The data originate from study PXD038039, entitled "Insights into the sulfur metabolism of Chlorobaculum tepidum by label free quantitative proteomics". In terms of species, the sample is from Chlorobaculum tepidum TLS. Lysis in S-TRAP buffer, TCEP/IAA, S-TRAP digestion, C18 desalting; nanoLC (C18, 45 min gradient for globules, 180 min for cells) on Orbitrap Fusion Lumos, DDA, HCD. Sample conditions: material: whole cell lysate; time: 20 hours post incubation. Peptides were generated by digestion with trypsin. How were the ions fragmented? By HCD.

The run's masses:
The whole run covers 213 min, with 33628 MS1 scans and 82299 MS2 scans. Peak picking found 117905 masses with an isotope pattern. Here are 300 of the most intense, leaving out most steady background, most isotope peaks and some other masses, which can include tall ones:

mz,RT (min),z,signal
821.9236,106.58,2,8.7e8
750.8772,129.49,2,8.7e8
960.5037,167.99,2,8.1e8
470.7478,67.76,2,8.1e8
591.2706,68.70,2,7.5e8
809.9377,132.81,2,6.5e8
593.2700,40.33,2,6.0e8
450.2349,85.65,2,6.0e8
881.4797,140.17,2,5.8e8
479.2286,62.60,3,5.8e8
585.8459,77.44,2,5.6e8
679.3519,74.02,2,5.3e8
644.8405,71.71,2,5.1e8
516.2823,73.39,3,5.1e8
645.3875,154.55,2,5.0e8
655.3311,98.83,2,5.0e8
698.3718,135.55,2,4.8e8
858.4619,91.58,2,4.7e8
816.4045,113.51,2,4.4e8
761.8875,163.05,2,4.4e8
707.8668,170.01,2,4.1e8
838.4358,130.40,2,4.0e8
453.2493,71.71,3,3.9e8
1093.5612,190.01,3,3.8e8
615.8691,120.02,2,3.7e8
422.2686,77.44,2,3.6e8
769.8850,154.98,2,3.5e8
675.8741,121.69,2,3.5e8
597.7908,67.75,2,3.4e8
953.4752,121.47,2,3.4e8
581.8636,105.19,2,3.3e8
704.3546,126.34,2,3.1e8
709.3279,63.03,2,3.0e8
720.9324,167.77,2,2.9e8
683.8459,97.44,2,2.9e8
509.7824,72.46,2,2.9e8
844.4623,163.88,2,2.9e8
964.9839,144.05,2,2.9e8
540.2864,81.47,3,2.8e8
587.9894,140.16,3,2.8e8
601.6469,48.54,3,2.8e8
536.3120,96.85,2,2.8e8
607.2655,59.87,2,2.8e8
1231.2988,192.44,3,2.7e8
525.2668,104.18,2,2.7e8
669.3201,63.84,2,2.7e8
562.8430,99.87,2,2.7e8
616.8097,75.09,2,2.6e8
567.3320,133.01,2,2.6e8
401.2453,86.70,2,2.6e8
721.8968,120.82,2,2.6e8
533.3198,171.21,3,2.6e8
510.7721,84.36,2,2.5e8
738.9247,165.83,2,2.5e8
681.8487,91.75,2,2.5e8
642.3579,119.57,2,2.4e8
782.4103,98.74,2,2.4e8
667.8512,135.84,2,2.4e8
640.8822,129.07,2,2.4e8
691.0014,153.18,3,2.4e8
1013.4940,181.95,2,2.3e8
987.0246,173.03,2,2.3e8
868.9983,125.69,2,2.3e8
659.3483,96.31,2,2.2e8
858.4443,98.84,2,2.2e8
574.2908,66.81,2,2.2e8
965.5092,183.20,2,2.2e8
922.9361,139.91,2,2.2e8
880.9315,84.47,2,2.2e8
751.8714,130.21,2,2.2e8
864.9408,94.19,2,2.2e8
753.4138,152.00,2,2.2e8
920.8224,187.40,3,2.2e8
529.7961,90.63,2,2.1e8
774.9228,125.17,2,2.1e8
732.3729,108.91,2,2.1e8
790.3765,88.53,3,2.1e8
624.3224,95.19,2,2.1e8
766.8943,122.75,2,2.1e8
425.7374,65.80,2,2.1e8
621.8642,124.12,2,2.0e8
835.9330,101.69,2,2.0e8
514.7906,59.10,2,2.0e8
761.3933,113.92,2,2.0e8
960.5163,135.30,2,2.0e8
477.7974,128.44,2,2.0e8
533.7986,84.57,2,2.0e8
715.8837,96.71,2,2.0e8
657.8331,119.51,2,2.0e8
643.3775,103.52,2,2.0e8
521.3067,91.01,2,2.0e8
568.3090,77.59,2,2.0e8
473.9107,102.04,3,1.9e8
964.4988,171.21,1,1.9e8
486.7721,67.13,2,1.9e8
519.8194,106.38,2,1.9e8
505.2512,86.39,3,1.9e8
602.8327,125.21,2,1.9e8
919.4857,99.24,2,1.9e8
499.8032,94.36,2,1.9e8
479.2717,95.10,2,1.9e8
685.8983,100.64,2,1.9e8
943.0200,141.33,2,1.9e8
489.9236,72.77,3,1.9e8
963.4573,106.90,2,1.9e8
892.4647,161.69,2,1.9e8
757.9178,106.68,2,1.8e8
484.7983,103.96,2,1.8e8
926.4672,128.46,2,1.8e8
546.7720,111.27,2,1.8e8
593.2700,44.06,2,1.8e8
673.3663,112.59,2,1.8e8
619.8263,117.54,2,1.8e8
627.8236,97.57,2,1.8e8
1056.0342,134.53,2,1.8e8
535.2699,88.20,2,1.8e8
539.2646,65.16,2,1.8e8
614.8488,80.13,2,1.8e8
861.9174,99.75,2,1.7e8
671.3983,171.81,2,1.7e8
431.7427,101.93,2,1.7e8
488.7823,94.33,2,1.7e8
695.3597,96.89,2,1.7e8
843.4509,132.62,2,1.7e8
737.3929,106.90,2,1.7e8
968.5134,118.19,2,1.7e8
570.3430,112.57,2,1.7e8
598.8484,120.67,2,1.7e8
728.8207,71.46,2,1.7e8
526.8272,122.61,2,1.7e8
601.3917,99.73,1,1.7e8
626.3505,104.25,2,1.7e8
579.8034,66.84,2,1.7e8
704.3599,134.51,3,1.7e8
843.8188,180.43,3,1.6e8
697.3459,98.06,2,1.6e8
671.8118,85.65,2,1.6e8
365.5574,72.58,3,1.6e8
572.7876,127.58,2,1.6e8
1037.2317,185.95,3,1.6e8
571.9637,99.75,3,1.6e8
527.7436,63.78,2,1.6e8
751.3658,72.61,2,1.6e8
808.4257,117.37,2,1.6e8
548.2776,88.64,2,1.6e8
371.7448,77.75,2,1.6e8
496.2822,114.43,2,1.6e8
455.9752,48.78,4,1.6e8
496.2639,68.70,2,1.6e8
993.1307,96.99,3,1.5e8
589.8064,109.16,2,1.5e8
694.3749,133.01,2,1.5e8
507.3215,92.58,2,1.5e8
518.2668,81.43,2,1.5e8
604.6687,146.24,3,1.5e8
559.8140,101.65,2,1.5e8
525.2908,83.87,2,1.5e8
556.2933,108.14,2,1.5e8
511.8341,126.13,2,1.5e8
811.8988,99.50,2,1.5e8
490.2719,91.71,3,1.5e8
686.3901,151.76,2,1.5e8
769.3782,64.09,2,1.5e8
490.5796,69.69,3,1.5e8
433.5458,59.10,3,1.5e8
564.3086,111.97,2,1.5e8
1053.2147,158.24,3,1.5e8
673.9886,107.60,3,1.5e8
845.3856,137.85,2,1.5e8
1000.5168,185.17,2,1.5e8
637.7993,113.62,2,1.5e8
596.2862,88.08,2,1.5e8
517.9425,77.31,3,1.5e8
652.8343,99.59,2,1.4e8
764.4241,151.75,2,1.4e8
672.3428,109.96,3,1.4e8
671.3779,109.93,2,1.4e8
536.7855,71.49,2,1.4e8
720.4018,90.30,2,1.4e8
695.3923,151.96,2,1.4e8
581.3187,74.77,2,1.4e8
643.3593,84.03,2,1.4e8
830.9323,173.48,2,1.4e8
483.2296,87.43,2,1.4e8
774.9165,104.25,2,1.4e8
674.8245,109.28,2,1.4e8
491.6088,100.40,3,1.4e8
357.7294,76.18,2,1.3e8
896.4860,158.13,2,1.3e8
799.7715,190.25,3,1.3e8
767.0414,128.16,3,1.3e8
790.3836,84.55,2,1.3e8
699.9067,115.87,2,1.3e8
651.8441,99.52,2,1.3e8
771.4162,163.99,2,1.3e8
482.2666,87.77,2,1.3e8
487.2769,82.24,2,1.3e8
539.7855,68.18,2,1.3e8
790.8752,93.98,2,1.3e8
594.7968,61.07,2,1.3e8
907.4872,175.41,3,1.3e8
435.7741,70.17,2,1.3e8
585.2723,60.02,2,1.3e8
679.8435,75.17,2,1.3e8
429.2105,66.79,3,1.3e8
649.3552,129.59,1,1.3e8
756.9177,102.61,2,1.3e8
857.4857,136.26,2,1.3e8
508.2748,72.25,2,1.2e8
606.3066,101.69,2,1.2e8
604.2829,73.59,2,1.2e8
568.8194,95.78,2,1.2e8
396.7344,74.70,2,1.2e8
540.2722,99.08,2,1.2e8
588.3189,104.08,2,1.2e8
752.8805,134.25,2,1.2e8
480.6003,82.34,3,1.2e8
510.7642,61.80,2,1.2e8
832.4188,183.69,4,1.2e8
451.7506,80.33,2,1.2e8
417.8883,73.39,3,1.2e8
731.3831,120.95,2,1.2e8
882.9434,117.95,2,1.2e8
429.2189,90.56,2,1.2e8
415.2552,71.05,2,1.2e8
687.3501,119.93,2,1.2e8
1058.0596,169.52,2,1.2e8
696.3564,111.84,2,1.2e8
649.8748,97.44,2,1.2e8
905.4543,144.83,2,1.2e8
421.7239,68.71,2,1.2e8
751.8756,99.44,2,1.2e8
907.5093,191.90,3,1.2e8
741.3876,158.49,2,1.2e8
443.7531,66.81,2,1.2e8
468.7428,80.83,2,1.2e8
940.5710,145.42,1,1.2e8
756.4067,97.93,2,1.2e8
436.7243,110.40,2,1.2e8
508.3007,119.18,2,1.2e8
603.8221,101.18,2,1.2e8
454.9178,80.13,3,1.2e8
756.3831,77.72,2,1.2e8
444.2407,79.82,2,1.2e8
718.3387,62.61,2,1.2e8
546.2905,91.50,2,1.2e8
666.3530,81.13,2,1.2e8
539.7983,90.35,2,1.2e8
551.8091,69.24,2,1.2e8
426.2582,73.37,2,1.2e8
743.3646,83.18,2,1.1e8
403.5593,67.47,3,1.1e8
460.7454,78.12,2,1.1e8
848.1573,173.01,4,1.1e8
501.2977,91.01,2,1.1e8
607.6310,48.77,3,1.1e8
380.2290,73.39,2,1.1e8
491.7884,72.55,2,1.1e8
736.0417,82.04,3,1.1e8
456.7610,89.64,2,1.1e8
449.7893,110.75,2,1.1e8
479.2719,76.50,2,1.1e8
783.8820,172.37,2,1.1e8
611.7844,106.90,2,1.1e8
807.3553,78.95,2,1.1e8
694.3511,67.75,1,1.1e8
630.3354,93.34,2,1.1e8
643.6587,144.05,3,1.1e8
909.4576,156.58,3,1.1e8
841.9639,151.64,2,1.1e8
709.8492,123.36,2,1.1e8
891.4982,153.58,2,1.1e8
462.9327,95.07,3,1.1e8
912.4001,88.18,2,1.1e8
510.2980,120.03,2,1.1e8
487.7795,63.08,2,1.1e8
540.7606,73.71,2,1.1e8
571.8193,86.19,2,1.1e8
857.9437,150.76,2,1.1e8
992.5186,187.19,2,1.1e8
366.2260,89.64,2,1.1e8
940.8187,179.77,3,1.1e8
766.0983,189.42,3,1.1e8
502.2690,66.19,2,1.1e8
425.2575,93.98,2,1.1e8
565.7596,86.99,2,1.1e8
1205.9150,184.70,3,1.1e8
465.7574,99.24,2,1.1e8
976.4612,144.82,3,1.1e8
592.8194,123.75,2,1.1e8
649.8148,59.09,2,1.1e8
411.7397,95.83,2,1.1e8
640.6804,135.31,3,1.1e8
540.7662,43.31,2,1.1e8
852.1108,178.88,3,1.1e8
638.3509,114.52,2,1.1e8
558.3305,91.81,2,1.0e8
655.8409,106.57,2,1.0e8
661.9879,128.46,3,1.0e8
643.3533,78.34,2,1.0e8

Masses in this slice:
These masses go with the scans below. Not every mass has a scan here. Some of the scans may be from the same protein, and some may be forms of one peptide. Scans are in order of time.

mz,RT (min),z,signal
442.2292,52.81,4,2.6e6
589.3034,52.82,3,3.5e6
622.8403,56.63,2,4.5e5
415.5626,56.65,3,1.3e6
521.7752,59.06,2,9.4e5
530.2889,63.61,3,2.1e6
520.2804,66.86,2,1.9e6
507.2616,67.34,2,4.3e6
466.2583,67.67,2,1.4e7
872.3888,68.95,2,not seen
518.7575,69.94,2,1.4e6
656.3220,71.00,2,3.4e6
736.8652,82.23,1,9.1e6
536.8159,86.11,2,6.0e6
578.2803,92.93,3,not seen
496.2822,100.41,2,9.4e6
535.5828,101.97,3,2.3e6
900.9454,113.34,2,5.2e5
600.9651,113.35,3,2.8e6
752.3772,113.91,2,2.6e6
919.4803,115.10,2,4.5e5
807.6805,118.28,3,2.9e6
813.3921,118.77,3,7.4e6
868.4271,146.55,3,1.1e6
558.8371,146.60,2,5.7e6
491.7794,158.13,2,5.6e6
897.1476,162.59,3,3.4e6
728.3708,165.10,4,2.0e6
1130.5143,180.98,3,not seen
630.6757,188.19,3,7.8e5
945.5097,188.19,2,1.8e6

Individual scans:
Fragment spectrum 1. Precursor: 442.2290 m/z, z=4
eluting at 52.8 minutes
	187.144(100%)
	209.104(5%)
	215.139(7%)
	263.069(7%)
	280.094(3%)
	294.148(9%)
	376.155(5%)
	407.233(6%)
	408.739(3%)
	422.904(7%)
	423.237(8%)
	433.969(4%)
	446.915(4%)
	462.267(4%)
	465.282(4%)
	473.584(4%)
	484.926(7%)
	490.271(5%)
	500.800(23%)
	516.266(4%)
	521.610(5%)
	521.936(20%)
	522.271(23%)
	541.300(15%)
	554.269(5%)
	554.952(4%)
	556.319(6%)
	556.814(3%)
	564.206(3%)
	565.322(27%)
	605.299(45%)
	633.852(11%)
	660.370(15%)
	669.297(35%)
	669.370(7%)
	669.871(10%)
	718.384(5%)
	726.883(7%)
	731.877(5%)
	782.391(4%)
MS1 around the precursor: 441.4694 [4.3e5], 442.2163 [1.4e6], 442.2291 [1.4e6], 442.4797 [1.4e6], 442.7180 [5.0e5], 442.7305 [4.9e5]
Likeliest peptide: NAQDAHEAIRPTSVTR (confidence 0.99)
Fragment assignments: y10^2 = 565.32, y9^2 = 500.80, y6 = 660.37, y11^2 = 633.85, y12^2 iso1 = 669.87, y11^3 iso1 = 423.24, y11^3 = 422.90, y12^2 = 669.37, y13^2 = 726.88, y13^3 = 484.93, y10-H2O^2 = 556.32, y8^2 = 465.28, y4 = 462.27, y7^2 = 408.74, y10-NH3^2 = 556.81

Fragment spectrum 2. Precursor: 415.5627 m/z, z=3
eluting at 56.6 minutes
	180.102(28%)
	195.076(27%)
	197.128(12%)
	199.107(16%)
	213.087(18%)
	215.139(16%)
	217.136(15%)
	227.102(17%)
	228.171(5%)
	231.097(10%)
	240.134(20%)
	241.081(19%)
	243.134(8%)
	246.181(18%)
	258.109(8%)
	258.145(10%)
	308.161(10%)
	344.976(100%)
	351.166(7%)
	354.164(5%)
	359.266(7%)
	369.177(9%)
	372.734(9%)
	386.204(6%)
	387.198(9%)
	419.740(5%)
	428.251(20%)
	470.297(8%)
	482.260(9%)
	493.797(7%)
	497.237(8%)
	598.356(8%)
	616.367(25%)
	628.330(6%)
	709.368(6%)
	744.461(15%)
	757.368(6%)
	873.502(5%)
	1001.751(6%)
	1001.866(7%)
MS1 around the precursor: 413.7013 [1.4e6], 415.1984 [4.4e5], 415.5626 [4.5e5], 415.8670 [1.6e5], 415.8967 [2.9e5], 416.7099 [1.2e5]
Likeliest peptide: EELEKEQIVK (confidence 0.99)
Fragment assignments: y5 = 616.37, y7-H2O^2 = 428.25, b2-H2O = 241.08, y2 = 246.18, y6 = 744.46, a2 = 231.10, y6^2 = 372.73, y4-NH3 = 470.30, y5-H2O = 598.36, y8^2 = 493.80, y3 = 359.27, int(KEQ) = 386.20, b3-H2O = 354.16, y7 = 873.50, y2-H2O = 228.17

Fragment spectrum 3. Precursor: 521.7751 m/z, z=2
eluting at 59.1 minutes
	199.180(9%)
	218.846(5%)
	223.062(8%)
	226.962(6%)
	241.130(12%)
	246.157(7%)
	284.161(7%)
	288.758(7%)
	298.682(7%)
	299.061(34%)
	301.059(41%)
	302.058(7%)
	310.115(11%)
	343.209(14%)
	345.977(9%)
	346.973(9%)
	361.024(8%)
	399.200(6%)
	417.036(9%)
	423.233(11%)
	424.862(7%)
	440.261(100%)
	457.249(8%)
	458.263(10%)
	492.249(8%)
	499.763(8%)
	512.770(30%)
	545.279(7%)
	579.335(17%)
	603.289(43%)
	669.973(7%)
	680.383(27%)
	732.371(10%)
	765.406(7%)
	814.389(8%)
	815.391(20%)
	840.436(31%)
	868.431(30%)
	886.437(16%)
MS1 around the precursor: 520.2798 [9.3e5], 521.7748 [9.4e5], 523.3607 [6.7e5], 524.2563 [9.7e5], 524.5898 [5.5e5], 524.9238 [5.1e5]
Likeliest peptide: [Gln->pyro-Glu]-QSFTRPPAR (confidence 0.99)
Fragment assignments: y4 = 440.26, b5 = 603.29, a8 = 840.44, precursor-H2O^2 = 512.77, b8 = 868.43, y6-NH3 = 680.38, y5-NH3 = 579.34, y3 = 343.21, y4-NH3 = 423.23, y8-H2O^2 = 457.25, y5^2 = 298.68, y2 = 246.16, b7^2 = 399.20

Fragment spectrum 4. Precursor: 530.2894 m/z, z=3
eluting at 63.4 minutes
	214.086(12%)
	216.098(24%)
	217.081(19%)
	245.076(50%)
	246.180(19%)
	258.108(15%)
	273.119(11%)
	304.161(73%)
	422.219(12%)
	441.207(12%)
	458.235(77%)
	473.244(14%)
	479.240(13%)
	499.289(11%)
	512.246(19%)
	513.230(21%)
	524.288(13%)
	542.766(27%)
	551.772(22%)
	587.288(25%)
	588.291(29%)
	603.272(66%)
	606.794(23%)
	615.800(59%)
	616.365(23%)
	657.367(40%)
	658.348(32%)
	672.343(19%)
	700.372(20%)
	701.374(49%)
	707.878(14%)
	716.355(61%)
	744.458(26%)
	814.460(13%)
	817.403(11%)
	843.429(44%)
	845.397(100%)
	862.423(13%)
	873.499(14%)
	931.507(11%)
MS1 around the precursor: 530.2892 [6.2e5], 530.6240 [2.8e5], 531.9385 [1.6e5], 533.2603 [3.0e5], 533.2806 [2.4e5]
Against scan 2, the neutral mass is about 344.18 Da heavier. Shared peaks include scan 2's y2, y5, y6 and y7.
Likeliest peptide: STREELEKEQIVK (confidence 0.99)
Fragment assignments: b7 = 845.40, b5 = 603.27, b6 = 716.36, b10^2 = 615.80, b9-H2O^2 = 542.77, y6 = 744.46, y5 = 616.37, b10-H2O^2 = 606.79, b9^2 = 551.77, y2 = 246.18, b11^2 = 672.34, int(EQ) = 258.11, y7 = 873.50, precursor-H2O^3 = 524.29, a7 = 817.40, int(KEQI) = 499.29

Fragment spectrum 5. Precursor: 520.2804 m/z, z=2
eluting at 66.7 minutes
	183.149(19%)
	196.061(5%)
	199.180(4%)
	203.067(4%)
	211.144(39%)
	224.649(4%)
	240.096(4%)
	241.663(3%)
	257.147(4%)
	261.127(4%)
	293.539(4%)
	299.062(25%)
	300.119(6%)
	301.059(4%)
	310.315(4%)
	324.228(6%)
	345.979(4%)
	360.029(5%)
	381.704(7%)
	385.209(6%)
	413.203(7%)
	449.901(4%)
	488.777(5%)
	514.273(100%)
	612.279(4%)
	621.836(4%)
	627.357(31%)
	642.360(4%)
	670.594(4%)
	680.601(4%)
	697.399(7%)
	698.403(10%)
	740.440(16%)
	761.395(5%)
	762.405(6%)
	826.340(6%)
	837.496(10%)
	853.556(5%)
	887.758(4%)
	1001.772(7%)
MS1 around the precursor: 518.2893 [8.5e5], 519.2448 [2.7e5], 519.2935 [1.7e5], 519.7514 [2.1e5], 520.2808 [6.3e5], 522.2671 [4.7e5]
Likeliest peptide: SDPLIPQNR (confidence 0.99)
Fragment assignments: y4 = 514.27, int(PL) = 211.14, y5 = 627.36, int(PL-CO) = 183.15, y6 = 740.44, y7 = 837.50, b4 = 413.20, int(PLI) = 324.23, b3 = 300.12, a4 = 385.21, b2 = 203.07

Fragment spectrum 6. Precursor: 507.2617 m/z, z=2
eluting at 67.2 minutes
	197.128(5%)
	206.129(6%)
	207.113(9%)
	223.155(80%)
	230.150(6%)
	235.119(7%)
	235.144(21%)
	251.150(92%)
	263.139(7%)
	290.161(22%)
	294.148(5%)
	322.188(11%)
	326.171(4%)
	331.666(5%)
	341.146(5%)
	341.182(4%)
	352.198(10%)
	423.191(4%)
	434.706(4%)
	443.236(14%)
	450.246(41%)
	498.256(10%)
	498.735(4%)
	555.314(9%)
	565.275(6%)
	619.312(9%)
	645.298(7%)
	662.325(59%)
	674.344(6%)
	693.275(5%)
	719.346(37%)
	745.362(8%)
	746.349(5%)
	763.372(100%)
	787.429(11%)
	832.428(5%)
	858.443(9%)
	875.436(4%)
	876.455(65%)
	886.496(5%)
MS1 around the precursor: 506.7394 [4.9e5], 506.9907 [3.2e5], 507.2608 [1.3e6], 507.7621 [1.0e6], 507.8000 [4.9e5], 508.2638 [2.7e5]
Likeliest peptide: HLTPDQFR (confidence 0.99)
Fragment assignments: y6 = 763.37, b2 = 251.15, a2 = 223.16, y7 = 876.46, y5 = 662.33, y3 = 450.25, y2 = 322.19, b3 = 352.20, precursor-H2O^2 = 498.26, y7-H2O = 858.44, y6-H2O = 745.36, y5-NH3 = 645.30, y4 = 565.28, y5^2 = 331.67, int(PDQ) = 341.15, y6-NH3 = 746.35

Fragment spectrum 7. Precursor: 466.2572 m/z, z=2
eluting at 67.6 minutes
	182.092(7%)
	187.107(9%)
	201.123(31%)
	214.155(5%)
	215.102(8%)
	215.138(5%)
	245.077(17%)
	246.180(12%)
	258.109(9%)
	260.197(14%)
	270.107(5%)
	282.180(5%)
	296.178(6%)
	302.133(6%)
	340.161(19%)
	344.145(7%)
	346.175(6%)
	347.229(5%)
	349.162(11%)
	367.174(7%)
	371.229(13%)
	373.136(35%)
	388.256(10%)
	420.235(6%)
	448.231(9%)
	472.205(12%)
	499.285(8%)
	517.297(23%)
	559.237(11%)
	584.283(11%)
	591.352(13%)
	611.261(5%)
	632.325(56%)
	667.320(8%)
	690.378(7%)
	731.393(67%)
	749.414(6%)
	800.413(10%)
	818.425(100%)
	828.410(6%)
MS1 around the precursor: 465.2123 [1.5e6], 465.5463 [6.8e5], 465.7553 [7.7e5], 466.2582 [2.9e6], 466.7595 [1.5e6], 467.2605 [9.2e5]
Likeliest peptide: LSVDEQLK (confidence 0.99)
Fragment assignments: y7 = 818.43, y6 = 731.39, y5 = 632.33, int(DEQ) = 373.14, b2 = 201.12, y4 = 517.30, int(DE) = 245.08, y2 = 260.20, y3-NH3 = 371.23, int(VDEQ) = 472.21, y7-H2O = 800.41, y3 = 388.26, int(EQ) = 258.11, int(SV) = 187.11, int(VD) = 215.10, y4-H2O = 499.29, int(VDE) = 344.15, int(SVD) = 302.13, b3-H2O = 282.18

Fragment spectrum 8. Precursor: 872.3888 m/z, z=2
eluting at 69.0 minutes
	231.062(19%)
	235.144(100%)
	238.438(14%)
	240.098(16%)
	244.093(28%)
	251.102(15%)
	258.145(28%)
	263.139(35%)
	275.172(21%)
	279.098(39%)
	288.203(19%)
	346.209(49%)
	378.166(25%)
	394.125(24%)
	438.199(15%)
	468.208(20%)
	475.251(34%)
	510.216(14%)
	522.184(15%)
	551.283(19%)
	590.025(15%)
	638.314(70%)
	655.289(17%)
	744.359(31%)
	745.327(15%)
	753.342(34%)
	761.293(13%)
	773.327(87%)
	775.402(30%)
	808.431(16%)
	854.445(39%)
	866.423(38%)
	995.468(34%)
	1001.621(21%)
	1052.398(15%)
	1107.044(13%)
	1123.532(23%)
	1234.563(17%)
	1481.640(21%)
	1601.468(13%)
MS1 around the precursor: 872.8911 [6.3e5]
Likeliest peptide: VYDDQQELDYEAQK (confidence 0.99)
Fragment assignments: a2 = 235.14, y5 = 638.31, y3 = 346.21, int(YD) = 279.10, y7 = 866.42, b2 = 263.14, y4 = 475.25, y8 = 995.47, y6 = 753.34, y2-NH3 = 258.15, int(DQ) = 244.09, b3 = 378.17, int(YDD) = 394.13, y9 = 1123.53, y12 = 1481.64, y2 = 275.17, int(DD) = 231.06, y10-NH3 = 1234.56, int(YD-CO) = 251.10, int(YDDQ) = 522.18

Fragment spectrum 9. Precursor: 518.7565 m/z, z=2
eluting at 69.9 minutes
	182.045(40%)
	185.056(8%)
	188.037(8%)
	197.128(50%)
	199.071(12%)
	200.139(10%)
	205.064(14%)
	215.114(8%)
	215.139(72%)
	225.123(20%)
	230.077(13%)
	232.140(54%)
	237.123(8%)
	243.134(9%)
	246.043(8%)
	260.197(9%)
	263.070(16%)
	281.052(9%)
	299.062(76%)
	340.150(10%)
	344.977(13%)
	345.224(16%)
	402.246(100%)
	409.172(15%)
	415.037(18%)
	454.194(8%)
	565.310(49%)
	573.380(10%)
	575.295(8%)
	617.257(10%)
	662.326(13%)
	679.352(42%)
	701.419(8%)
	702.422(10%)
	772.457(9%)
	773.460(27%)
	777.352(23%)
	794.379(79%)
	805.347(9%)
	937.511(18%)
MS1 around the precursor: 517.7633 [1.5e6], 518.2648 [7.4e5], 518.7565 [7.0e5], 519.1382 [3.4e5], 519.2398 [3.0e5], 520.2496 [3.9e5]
Likeliest peptide: ELDNYGIGR (confidence 0.99)
Fragment assignments: y4 = 402.25, y7 = 794.38, a2 = 215.14, y2 = 232.14, y5 = 565.31, y6 = 679.35, y7-NH3 = 777.35, b2-H2O = 225.12, y3 = 345.22, int(DN) = 230.08, y6-NH3 = 662.33, b5-H2O = 617.26, b3-H2O = 340.15, b2 = 243.13, y2-NH3 = 215.11, b4-H2O = 454.19

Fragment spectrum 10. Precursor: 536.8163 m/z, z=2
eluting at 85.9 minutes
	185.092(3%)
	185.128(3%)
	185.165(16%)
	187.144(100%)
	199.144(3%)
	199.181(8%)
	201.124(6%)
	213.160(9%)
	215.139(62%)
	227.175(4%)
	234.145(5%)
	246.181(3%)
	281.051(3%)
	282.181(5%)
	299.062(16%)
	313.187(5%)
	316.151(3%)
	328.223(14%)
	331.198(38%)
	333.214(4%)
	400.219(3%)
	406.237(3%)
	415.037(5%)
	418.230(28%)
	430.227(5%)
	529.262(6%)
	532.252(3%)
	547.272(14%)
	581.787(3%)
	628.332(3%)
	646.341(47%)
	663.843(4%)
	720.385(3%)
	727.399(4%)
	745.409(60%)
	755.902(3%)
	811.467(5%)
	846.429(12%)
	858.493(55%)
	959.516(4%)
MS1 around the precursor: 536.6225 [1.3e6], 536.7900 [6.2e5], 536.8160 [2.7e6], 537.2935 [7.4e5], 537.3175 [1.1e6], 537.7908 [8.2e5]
Likeliest peptide: TLIVVESPSK (confidence 0.99)
Fragment assignments: a2 = 187.14, b2 = 215.14, y7 = 745.41, y8 = 858.49, y6 = 646.34, y3 = 331.20, y4 = 418.23, int(IV-CO) = 185.17, y5 = 547.27, b3 = 328.22, int(IV) = 213.16, int(LI-CO) = 199.18, y5-H2O = 529.26, y2 = 234.15, y3-H2O = 313.19, int(LI) = 227.18, y7-H2O = 727.40, int(VV) = 199.14, y4-H2O = 400.22, int(SP) = 185.09, int(VES) = 316.15, y6-H2O = 628.33

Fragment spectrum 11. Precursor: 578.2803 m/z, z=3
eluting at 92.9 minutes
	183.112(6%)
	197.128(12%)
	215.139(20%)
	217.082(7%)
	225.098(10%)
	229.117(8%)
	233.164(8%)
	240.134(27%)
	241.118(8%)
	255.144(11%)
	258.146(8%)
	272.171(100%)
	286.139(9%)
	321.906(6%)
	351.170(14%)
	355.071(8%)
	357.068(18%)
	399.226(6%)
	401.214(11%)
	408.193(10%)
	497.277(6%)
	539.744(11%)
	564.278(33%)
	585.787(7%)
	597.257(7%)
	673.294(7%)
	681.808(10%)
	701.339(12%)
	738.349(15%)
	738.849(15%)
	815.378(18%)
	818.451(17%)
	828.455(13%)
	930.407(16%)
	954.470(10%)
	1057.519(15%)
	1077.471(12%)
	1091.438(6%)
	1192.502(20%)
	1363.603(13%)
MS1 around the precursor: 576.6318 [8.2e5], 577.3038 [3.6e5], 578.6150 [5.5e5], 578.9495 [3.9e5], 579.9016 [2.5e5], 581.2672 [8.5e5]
Likeliest peptide: KEIGIDFDNHYEPR (confidence 0.99)
Fragment assignments: y2 = 272.17, y4 = 564.28, b2-H2O = 240.13, y9 = 1192.50, y6 = 815.38, y7 = 930.41, y12^2 iso1 = 738.85, y12^2 = 738.35, y5^2 = 351.17, y5 = 701.34, y8 = 1077.47, y3 = 401.21, y2-NH3 = 255.14, y11^2 = 681.81, y6^2 = 408.19, int(GID) = 286.14, b2 = 258.15, b2-NH3 = 241.12, int(ID) = 229.12, y11-NH3^2 = 673.29, int(IGID) = 399.23

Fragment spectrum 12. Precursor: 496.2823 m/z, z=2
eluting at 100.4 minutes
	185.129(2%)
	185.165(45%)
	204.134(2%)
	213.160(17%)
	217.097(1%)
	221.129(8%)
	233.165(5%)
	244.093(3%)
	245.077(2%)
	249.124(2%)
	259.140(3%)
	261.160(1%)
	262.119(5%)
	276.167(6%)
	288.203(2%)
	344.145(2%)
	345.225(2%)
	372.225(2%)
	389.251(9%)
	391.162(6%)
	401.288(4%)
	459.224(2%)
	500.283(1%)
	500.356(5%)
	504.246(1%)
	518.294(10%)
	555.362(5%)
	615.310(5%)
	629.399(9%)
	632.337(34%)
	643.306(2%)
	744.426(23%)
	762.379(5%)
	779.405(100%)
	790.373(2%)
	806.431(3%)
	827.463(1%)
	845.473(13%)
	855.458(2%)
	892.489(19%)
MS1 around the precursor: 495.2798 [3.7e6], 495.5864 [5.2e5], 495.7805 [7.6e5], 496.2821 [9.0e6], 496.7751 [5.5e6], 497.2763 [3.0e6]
Likeliest peptide: VLFNEITR (confidence 0.99)
Fragment assignments: y6 = 779.41, a2 = 185.17, y5 = 632.34, y7 = 892.49, b2 = 213.16, y4 = 518.29, y3 = 389.25, int(FNE) = 391.16, y2 = 276.17, y6-NH3 = 762.38, int(LF-CO) = 233.17, int(FN) = 262.12, y5-NH3 = 615.31, y2-NH3 = 259.14, int(NE) = 244.09, y3-NH3 = 372.23, int(LF) = 261.16, y4-H2O = 500.28, int(LFNE) = 504.25
Likely co-fragmented peptide: FTDEVLLR (2+, m/z 496.77): b2 = 249.12, y2 = 288.20, y3 = 401.29, y4 = 500.36, y5 = 629.40, y6 = 744.43, y7 = 845.47

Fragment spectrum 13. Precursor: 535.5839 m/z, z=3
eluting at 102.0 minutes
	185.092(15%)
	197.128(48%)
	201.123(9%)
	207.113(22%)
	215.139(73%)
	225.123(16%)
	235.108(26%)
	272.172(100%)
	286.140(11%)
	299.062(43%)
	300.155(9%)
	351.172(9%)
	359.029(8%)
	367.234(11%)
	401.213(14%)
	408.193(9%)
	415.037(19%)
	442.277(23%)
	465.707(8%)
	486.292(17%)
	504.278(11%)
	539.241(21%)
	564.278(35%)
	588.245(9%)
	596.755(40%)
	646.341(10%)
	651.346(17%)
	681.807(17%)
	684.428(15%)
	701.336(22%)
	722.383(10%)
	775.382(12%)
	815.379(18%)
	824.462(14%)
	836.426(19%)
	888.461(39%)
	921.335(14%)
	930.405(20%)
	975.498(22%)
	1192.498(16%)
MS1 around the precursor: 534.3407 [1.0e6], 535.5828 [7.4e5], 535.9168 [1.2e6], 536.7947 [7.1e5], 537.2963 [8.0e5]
Relative to scan 11, this peptide measures about 128.09 Da lighter. Recurring here: scan 11's y4, y5, y5^2, y6, y6^2, y7, y9 and y11^2.
Likeliest peptide: EIGIDFDNHYEPR (confidence 0.99)
Fragment assignments: y2 = 272.17, a2 = 215.14, y9^2 = 596.76, y4 = 564.28, y5 = 701.34, y8^2 = 539.24, y7 = 930.41, y6 = 815.38, y11^2 = 681.81, b2-H2O = 225.12, y9 = 1192.50, y3 = 401.21, int(GID) = 286.14, b3 = 300.16, y9-NH3^2 = 588.25, y5^2 = 351.17, y6^2 = 408.19, y7^2 = 465.71
Likely co-fragmented peptide: SFNAFITDR (2+, m/z 535.77): b2 = 235.11, y4 = 504.28, y5 = 651.35, y6 = 722.38, y7 = 836.43

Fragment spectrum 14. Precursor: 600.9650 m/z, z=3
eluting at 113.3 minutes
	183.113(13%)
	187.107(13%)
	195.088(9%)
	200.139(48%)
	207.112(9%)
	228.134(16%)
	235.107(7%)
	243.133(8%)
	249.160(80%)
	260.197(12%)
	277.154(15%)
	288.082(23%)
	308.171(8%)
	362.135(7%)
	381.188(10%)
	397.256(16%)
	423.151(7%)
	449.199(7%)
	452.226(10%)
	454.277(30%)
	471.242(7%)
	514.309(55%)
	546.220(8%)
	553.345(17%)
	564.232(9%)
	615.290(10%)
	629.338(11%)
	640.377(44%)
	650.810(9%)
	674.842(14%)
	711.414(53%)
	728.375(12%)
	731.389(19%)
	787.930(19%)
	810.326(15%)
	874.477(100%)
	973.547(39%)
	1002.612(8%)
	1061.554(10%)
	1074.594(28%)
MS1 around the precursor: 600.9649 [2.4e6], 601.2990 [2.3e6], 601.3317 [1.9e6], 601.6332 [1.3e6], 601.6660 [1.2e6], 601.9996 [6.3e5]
Likeliest peptide: YLGDDYTVYASVGHIK (confidence 0.99)
Fragment assignments: y8 = 874.48, a2 = 249.16, y7 = 711.41, y6 = 640.38, y9 = 973.55, y4 = 454.28, y10 = 1074.59, int(GDD) = 288.08, y5 = 553.35, y3 = 397.26, b2 = 277.15, b7-H2O = 810.33, int(SV) = 187.11, y2 = 260.20, int(SVGH) = 381.19, int(YA-CO) = 207.11, b5 = 564.23, int(GH) = 195.09, b5-H2O = 546.22, int(GHI) = 308.17, int(YA) = 235.11, b4 = 449.20

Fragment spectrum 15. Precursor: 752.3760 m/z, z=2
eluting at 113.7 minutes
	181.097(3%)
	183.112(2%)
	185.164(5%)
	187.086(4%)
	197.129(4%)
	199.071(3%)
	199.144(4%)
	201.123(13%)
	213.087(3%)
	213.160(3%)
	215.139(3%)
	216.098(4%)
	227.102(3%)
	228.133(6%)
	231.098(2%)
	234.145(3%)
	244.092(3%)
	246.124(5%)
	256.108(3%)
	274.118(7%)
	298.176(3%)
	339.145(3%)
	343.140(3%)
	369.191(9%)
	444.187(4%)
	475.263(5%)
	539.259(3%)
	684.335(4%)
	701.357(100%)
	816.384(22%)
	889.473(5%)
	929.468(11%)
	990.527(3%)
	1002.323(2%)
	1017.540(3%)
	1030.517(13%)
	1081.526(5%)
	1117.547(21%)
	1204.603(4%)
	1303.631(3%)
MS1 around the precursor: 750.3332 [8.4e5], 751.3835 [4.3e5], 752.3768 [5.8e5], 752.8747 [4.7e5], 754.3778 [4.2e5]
Likeliest peptide: LSWSTLDPETQAR (confidence 0.99)
Fragment assignments: y6 = 701.36, y7 = 816.38, y10 = 1117.55, b2 = 201.12, y9 = 1030.52, y8 = 929.47, b3-H2O = 369.19, int(SW) = 274.12, int(SW-CO) = 246.12, y4 = 475.26, int(TL-H2O) = 197.13, y6-NH3 = 684.34, int(TL) = 215.14, y11 = 1303.63, int(SW-H2O) = 256.11, int(PE) = 227.10, int(DP) = 213.09, b2-H2O = 183.11, int(ET) = 231.10

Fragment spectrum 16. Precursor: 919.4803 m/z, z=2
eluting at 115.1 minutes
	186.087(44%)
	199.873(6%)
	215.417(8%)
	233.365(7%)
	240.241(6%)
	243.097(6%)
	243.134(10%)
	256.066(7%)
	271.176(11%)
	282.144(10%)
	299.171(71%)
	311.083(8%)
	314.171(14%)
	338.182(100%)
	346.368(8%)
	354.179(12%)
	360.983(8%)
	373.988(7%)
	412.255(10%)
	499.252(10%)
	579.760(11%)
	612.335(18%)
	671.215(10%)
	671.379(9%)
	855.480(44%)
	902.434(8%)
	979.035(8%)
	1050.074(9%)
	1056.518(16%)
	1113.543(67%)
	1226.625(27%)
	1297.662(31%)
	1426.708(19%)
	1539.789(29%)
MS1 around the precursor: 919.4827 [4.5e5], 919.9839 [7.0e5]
Likeliest peptide: NAIIEAIGHPQQIDYR (confidence 0.99)
Fragment assignments: y2 = 338.18, b3 = 299.17, y9 = 1113.54, b2 = 186.09, y11 = 1297.66, y13 = 1539.79, y10 = 1226.63, y12 = 1426.71, b6 = 612.34, y8 = 1056.52, int(IEA) = 314.17, int(PQQ) = 354.18, a3 = 271.18, b3-NH3 = 282.14, b4 = 412.26, int(IE) = 243.13, y7-NH3 = 902.43

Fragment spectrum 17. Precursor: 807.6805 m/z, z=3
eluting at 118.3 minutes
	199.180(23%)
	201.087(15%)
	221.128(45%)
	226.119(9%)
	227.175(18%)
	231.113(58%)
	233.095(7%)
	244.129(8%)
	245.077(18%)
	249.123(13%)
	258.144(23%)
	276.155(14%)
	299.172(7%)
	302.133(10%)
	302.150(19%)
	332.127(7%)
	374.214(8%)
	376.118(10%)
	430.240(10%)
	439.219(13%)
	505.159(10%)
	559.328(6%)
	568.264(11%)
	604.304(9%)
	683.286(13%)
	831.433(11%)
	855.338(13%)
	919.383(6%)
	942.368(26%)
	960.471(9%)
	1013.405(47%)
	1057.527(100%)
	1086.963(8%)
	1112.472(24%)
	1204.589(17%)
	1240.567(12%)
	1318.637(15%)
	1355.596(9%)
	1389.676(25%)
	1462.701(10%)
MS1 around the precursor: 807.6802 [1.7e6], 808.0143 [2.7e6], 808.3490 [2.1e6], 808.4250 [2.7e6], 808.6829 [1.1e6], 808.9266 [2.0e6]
Likeliest peptide: FTAEMEDELDKVASGDDEYEK (confidence 0.99)
Fragment assignments: b2-H2O = 231.11, y9 = 1013.41, a2 = 221.13, y8 = 942.37, y10 = 1112.47, y2-H2O = 258.14, b3-H2O = 302.15, int(ED) = 245.08, int(AE) = 201.09, y2 = 276.16, y3 = 439.22, b2 = 249.12, y5 = 683.29, y7 = 855.34, y11 = 1240.57, y4 = 568.26, int(EMED) = 505.16, int(MED) = 376.12, int(TAE) = 302.13, y12 = 1355.60, y19^2 = 1086.96, int(DK) = 244.13, int(AEM) = 332.13
Likely co-fragmented peptide: IIANFPENLTEAQR (2+, m/z 808.43): b2 = 227.18, y3 = 374.21, b5 = 559.33, y5 = 604.30, y7 = 831.43, y8 = 960.47, y9 = 1057.53, y10 = 1204.59, y11 = 1318.64, y12 = 1389.68

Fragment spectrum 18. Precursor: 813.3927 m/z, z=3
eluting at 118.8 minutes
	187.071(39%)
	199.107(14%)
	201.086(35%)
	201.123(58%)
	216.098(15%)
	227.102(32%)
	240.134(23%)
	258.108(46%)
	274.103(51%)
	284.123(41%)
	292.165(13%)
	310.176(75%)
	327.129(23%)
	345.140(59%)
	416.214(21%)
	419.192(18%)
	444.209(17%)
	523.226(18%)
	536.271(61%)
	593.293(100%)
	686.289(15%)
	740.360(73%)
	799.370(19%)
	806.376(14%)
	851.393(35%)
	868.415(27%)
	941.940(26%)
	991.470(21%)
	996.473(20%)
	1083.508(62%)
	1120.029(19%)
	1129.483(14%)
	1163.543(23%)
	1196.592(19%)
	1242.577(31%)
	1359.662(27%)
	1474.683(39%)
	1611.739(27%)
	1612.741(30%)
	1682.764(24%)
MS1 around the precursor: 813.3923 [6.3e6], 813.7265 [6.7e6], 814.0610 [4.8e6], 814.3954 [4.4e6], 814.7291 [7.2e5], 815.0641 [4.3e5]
Likeliest peptide: ISGEAVAQAHDYISQQFGPEYK (confidence 0.99)
Fragment assignments: y5 = 593.29, y2 = 310.18, y6 = 740.36, y9 = 1083.51, y4 = 536.27, int(SGEA) = 345.14, b2 = 201.12, int(SGE) = 274.10, int(GEA) = 258.11, int(GPE) = 284.12, y12 = 1474.68, int(GE) = 187.07, int(EA) = 201.09, y7-NH3 = 851.39, int(PE) = 227.10, b12 = 1242.58, y13 iso1 = 1612.74, y11 = 1359.66, y7 = 868.42, y13 = 1611.74, y14 = 1682.76, b3-H2O = 240.13, b19-H2O^2 = 991.47, y8 = 996.47, y10 = 1196.59, int(SQ) = 216.10, y13^2 = 806.38, int(PE-CO) = 199.11, y2-H2O = 292.17

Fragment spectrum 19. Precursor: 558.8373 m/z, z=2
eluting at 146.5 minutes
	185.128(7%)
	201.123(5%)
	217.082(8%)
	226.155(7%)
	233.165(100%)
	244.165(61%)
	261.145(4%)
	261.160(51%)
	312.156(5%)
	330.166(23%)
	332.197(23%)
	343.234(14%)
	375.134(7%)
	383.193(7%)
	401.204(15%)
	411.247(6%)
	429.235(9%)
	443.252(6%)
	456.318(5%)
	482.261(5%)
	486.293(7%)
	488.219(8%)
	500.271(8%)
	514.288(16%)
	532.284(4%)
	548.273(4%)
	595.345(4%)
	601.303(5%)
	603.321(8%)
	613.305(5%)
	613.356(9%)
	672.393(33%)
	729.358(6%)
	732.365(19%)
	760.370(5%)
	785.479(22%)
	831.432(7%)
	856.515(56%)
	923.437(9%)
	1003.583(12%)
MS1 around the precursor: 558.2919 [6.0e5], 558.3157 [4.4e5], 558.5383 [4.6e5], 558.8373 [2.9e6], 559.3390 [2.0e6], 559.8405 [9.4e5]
Likeliest peptide: LFAISEIVPK (confidence 0.99)
Fragment assignments: a2 = 233.17, y2 = 244.17, y8 = 856.52, b2 = 261.16, y6 = 672.39, b3 = 332.20, int(ISE) = 330.17, y7 = 785.48, int(AISE) = 401.20, y3 = 343.23, y9 = 1003.58, int(SEIV) = 429.24, int(SE) = 217.08, int(AI) = 185.13, y2-H2O = 226.16, int(ISEI) = 443.25, y4 = 456.32, int(ISE-H2O) = 312.16, int(IS) = 201.12
Likely co-fragmented peptide: MDQLIQLVEATQQR (3+, m/z 558.29): b3 = 375.13, b4 = 488.22, y4 = 532.28, b5 = 601.30, y5 = 603.32, b6 = 729.36, y6 = 732.37, y7 = 831.43

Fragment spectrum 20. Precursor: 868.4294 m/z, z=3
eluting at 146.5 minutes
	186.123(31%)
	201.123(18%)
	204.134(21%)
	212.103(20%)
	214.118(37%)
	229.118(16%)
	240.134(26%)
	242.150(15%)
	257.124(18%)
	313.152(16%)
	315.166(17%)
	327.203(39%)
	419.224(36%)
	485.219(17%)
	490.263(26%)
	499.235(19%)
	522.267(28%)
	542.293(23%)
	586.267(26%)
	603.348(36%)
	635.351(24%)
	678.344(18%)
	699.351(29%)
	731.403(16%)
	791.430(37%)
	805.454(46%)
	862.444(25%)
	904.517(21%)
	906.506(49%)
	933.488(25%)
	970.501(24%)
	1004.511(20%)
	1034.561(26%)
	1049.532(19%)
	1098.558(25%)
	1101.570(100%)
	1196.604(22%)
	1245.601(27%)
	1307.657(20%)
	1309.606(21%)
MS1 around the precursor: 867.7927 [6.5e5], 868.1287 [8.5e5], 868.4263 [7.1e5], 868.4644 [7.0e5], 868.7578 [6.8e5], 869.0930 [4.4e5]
Likeliest peptide: TAQQLYEGIDLGSEGATGLITYM[Oxidation]R (confidence 0.90)
Fragment assignments: y8-CH4SO = 906.51, y7-CH4SO = 805.45, y5 = 699.35, y4-CH4SO = 522.27, y10-CH4SO = 1034.56, y4 = 586.27, y10 = 1098.56, y8 = 970.50, y5-CH4SO = 635.35, b5 = 542.29, b9 = 1004.51, y13-CH4SO = 1307.66, y3 = 485.22
Likely co-fragmented peptide: STKFDVIIIGGGPGGTPAAMQLASQGK (3+, m/z 867.79): y2 = 204.13, y4 = 419.22, y5 = 490.26, y6 = 603.35, b6 = 678.34, y7 = 731.40, b7 = 791.43, y8 = 862.44, b8 = 904.52, y9 = 933.49, y11 = 1101.57

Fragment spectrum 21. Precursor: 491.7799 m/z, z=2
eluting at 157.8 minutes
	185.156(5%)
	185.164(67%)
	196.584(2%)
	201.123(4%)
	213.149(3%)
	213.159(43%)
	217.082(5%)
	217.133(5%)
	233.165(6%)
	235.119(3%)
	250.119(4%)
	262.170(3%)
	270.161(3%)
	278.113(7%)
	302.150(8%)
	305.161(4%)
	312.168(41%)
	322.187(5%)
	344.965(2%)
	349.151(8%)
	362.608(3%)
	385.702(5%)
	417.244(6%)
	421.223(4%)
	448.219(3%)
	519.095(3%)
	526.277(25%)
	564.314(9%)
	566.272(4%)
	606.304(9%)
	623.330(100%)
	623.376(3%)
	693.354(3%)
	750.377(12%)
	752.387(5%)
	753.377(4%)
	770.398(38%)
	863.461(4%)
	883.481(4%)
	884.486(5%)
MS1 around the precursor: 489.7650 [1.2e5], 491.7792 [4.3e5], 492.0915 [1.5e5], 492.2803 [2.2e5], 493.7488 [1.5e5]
Likeliest peptide: VLFPGFFR (confidence 0.99)
Fragment assignments: y5 = 623.33, a2 = 185.16, b2 = 213.16, y5^2 = 312.17, y6 = 770.40, y4 = 526.28, y5-NH3 = 606.30, int(FPG) = 302.15, y2 = 322.19, y6^2 = 385.70, y6-NH3 = 753.38, y2-NH3 = 305.16, y7 = 883.48

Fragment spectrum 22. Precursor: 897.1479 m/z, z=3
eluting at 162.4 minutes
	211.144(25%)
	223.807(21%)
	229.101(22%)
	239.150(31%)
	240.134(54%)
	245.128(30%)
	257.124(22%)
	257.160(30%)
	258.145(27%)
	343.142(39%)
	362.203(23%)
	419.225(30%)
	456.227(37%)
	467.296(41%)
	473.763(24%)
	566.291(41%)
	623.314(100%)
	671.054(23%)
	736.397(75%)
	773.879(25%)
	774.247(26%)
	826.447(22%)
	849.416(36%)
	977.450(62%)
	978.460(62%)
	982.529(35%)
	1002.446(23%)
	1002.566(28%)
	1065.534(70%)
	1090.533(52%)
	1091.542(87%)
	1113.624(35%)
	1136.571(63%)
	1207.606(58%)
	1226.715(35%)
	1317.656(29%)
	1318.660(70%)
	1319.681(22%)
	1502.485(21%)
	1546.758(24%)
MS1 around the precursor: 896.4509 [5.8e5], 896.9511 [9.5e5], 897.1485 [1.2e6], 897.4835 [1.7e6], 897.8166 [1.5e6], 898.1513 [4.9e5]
Likeliest peptide: KQPLPFTTSLLQQAASNQLGFGSQK (confidence 0.99)
Fragment assignments: y6 = 623.31, y7 = 736.40, y10 = 1065.53, y11 = 1136.57, y12 = 1207.61, b2-NH3 = 240.13, b4 = 467.30, y5 = 566.29, b11 = 1226.72, b10 = 1113.62, b9-H2O = 982.53, b2-H2O = 239.15, y4 = 419.23, int(PF) = 245.13, b2 = 257.16, y13-H2O = 1317.66, y2-NH3 = 258.15, int(PL) = 211.14, y3 = 362.20, int(QQ) = 257.12

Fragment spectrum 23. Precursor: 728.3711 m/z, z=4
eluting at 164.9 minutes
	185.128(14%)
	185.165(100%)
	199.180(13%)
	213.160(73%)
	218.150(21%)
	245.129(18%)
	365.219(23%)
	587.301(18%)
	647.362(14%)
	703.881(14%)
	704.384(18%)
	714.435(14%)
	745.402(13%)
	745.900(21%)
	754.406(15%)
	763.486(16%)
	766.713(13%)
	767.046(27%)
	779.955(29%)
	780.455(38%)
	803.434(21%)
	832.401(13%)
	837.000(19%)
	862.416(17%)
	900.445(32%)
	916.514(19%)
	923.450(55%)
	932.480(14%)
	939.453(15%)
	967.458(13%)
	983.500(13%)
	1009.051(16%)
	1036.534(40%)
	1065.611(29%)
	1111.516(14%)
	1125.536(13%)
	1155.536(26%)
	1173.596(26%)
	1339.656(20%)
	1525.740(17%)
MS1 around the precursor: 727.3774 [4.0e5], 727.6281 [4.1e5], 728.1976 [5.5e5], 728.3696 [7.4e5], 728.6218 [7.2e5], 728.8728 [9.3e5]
Likeliest peptide: VLIATDPDREGEAIAWHISNEIDFAK (confidence 0.90)
Fragment assignments: a2 = 185.17, b2 = 213.16, y8 = 923.45, y9 = 1036.53, y20^3 iso1 = 767.05, y10 = 1173.60, y3 = 365.22, y2 = 218.15, y10^2 = 587.30, y23^3 = 862.42, int(IA) = 185.13, y20^3 = 766.71

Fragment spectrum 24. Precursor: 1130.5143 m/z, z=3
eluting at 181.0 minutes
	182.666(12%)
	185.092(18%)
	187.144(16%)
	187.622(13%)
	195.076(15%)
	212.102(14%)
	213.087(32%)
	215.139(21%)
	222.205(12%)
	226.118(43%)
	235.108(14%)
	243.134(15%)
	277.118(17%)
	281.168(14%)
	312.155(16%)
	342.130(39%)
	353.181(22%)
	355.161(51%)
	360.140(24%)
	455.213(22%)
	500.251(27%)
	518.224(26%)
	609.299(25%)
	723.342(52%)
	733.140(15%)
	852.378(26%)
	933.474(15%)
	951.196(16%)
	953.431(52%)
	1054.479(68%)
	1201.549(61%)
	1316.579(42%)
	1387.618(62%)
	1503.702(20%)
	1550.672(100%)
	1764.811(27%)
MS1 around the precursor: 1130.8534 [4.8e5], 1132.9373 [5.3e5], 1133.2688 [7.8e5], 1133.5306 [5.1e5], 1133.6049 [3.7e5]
Likeliest peptide: ETEIEAFTPQEYWTIYADFTTENGETFR with an M+1 precursor (confidence 0.90)
Fragment assignments: y13 = 1550.67, y9 = 1054.48, y12 = 1387.62, y10 = 1201.55, y8 = 953.43, y6 = 723.34, int(PQE) = 355.16, int(PQ) = 226.12, y11 = 1316.58, b3-H2O = 342.13, b2-H2O = 213.09, y15 = 1764.81, int(PQEY) = 518.22, y7 = 852.38, y5 = 609.30, b3 = 360.14, b4-H2O = 455.21, int(TI) = 215.14, int(TI-CO) = 187.14, int(EI) = 243.13, int(YA) = 235.11

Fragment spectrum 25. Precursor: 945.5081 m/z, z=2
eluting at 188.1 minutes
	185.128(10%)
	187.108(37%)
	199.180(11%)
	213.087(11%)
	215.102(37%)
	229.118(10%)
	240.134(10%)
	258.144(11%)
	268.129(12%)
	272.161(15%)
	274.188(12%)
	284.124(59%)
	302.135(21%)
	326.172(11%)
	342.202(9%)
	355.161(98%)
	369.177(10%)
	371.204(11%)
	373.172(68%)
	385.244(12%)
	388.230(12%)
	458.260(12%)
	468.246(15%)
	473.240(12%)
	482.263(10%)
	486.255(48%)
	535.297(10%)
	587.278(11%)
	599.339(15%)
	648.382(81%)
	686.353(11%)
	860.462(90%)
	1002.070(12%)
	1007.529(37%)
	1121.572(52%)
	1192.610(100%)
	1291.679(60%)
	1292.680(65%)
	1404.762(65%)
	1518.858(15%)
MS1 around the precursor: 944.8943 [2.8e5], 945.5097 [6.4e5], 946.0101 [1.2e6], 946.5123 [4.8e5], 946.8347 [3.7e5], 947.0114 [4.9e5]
Likeliest peptide: DVSAILVANFPDLFNVR (confidence 0.99)
Fragment assignments: y10 = 1192.61, b4-H2O = 355.16, y7 = 860.46, y5 = 648.38, b4 = 373.17, y11 iso1 = 1292.68, y12 = 1404.76, y11 = 1291.68, b3-H2O = 284.12, y9 = 1121.57, b5 = 486.26, a2 = 187.11, b2 = 215.10, y8 = 1007.53, b3 = 302.14, b5-H2O = 468.25, b6 = 599.34, int(SAI) = 272.16, int(FPDL) = 473.24, int(SAIL) = 385.24, y2 = 274.19, y3 = 388.23, a5 = 458.26, y3-NH3 = 371.20, int(PDLFNV) = 686.35, int(PDLFN) = 587.28, int(PDL) = 326.17, int(VSA) = 258.14, int(PD) = 213.09, int(VSA-H2O) = 240.13, int(AI) = 185.13, y4 = 535.30, int(DL) = 229.12

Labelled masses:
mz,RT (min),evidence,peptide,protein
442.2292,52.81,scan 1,NAQDAHEAIRPTSVTR,topA
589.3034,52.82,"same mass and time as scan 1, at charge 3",NAQDAHEAIRPTSVTR,topA
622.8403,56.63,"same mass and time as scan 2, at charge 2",EELEKEQIVK,topA
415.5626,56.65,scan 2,EELEKEQIVK,topA
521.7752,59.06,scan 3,[Gln->pyro-Glu]-QSFTRPPAR,topA
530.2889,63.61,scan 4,STREELEKEQIVK,topA
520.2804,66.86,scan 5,SDPLIPQNR,topA
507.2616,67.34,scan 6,HLTPDQFR,topA
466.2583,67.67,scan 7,LSVDEQLK,topA
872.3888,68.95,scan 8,VYDDQQELDYEAQK,topA
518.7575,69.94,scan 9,ELDNYGIGR,topA
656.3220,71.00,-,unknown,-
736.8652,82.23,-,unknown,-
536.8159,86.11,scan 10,TLIVVESPSK,topA
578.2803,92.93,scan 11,KEIGIDFDNHYEPR,topA
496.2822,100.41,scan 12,VLFNEITR,topA
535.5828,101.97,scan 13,EIGIDFDNHYEPR,topA
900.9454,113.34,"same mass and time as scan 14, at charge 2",YLGDDYTVYASVGHIK,topA
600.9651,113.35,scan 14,YLGDDYTVYASVGHIK,topA
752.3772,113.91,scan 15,LSWSTLDPETQAR,topA
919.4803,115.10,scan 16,NAIIEAIGHPQQIDYR,topA
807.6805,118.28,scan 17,FTAEMEDELDKVASGDDEYEK,topA
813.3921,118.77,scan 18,ISGEAVAQAHDYISQQFGPEYK,topA
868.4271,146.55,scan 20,TAQQLYEGIDLGSEGATGLITYM[Oxidation]R,topA
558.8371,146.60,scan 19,LFAISEIVPK,topA
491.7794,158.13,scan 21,VLFPGFFR,topA
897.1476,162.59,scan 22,KQPLPFTTSLLQQAASNQLGFGSQK,topA
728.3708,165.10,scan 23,VLIATDPDREGEAIAWHISNEIDFAK,topA
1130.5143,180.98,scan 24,ETEIEAFTPQEYWTIYADFTTENGETFR with an M+1 precursor,topA
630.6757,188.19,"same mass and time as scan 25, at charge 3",DVSAILVANFPDLFNVR,topA
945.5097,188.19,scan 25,DVSAILVANFPDLFNVR,topA

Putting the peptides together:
- Scans 1, 2, 3, 4, 5, 6, 7, 8, 9, 10, 11, 12, 13, 14, 15, 16, 17, 18, 19, 20, 21, 22, 23, 24 and 25: 25 peptides of DNA topoisomerase 1 (topA, Q8KGB3). These scans cover residues 14-23, 30-45, 50-63, 87-112, 118-141, 189-216, 246-255, 260-284, 288-311, 317-338, 349-364, 372-379, 421-455, 460-467, 475-483, 492-500, 532-569, 587-595 and 730-742 of its 799 residues.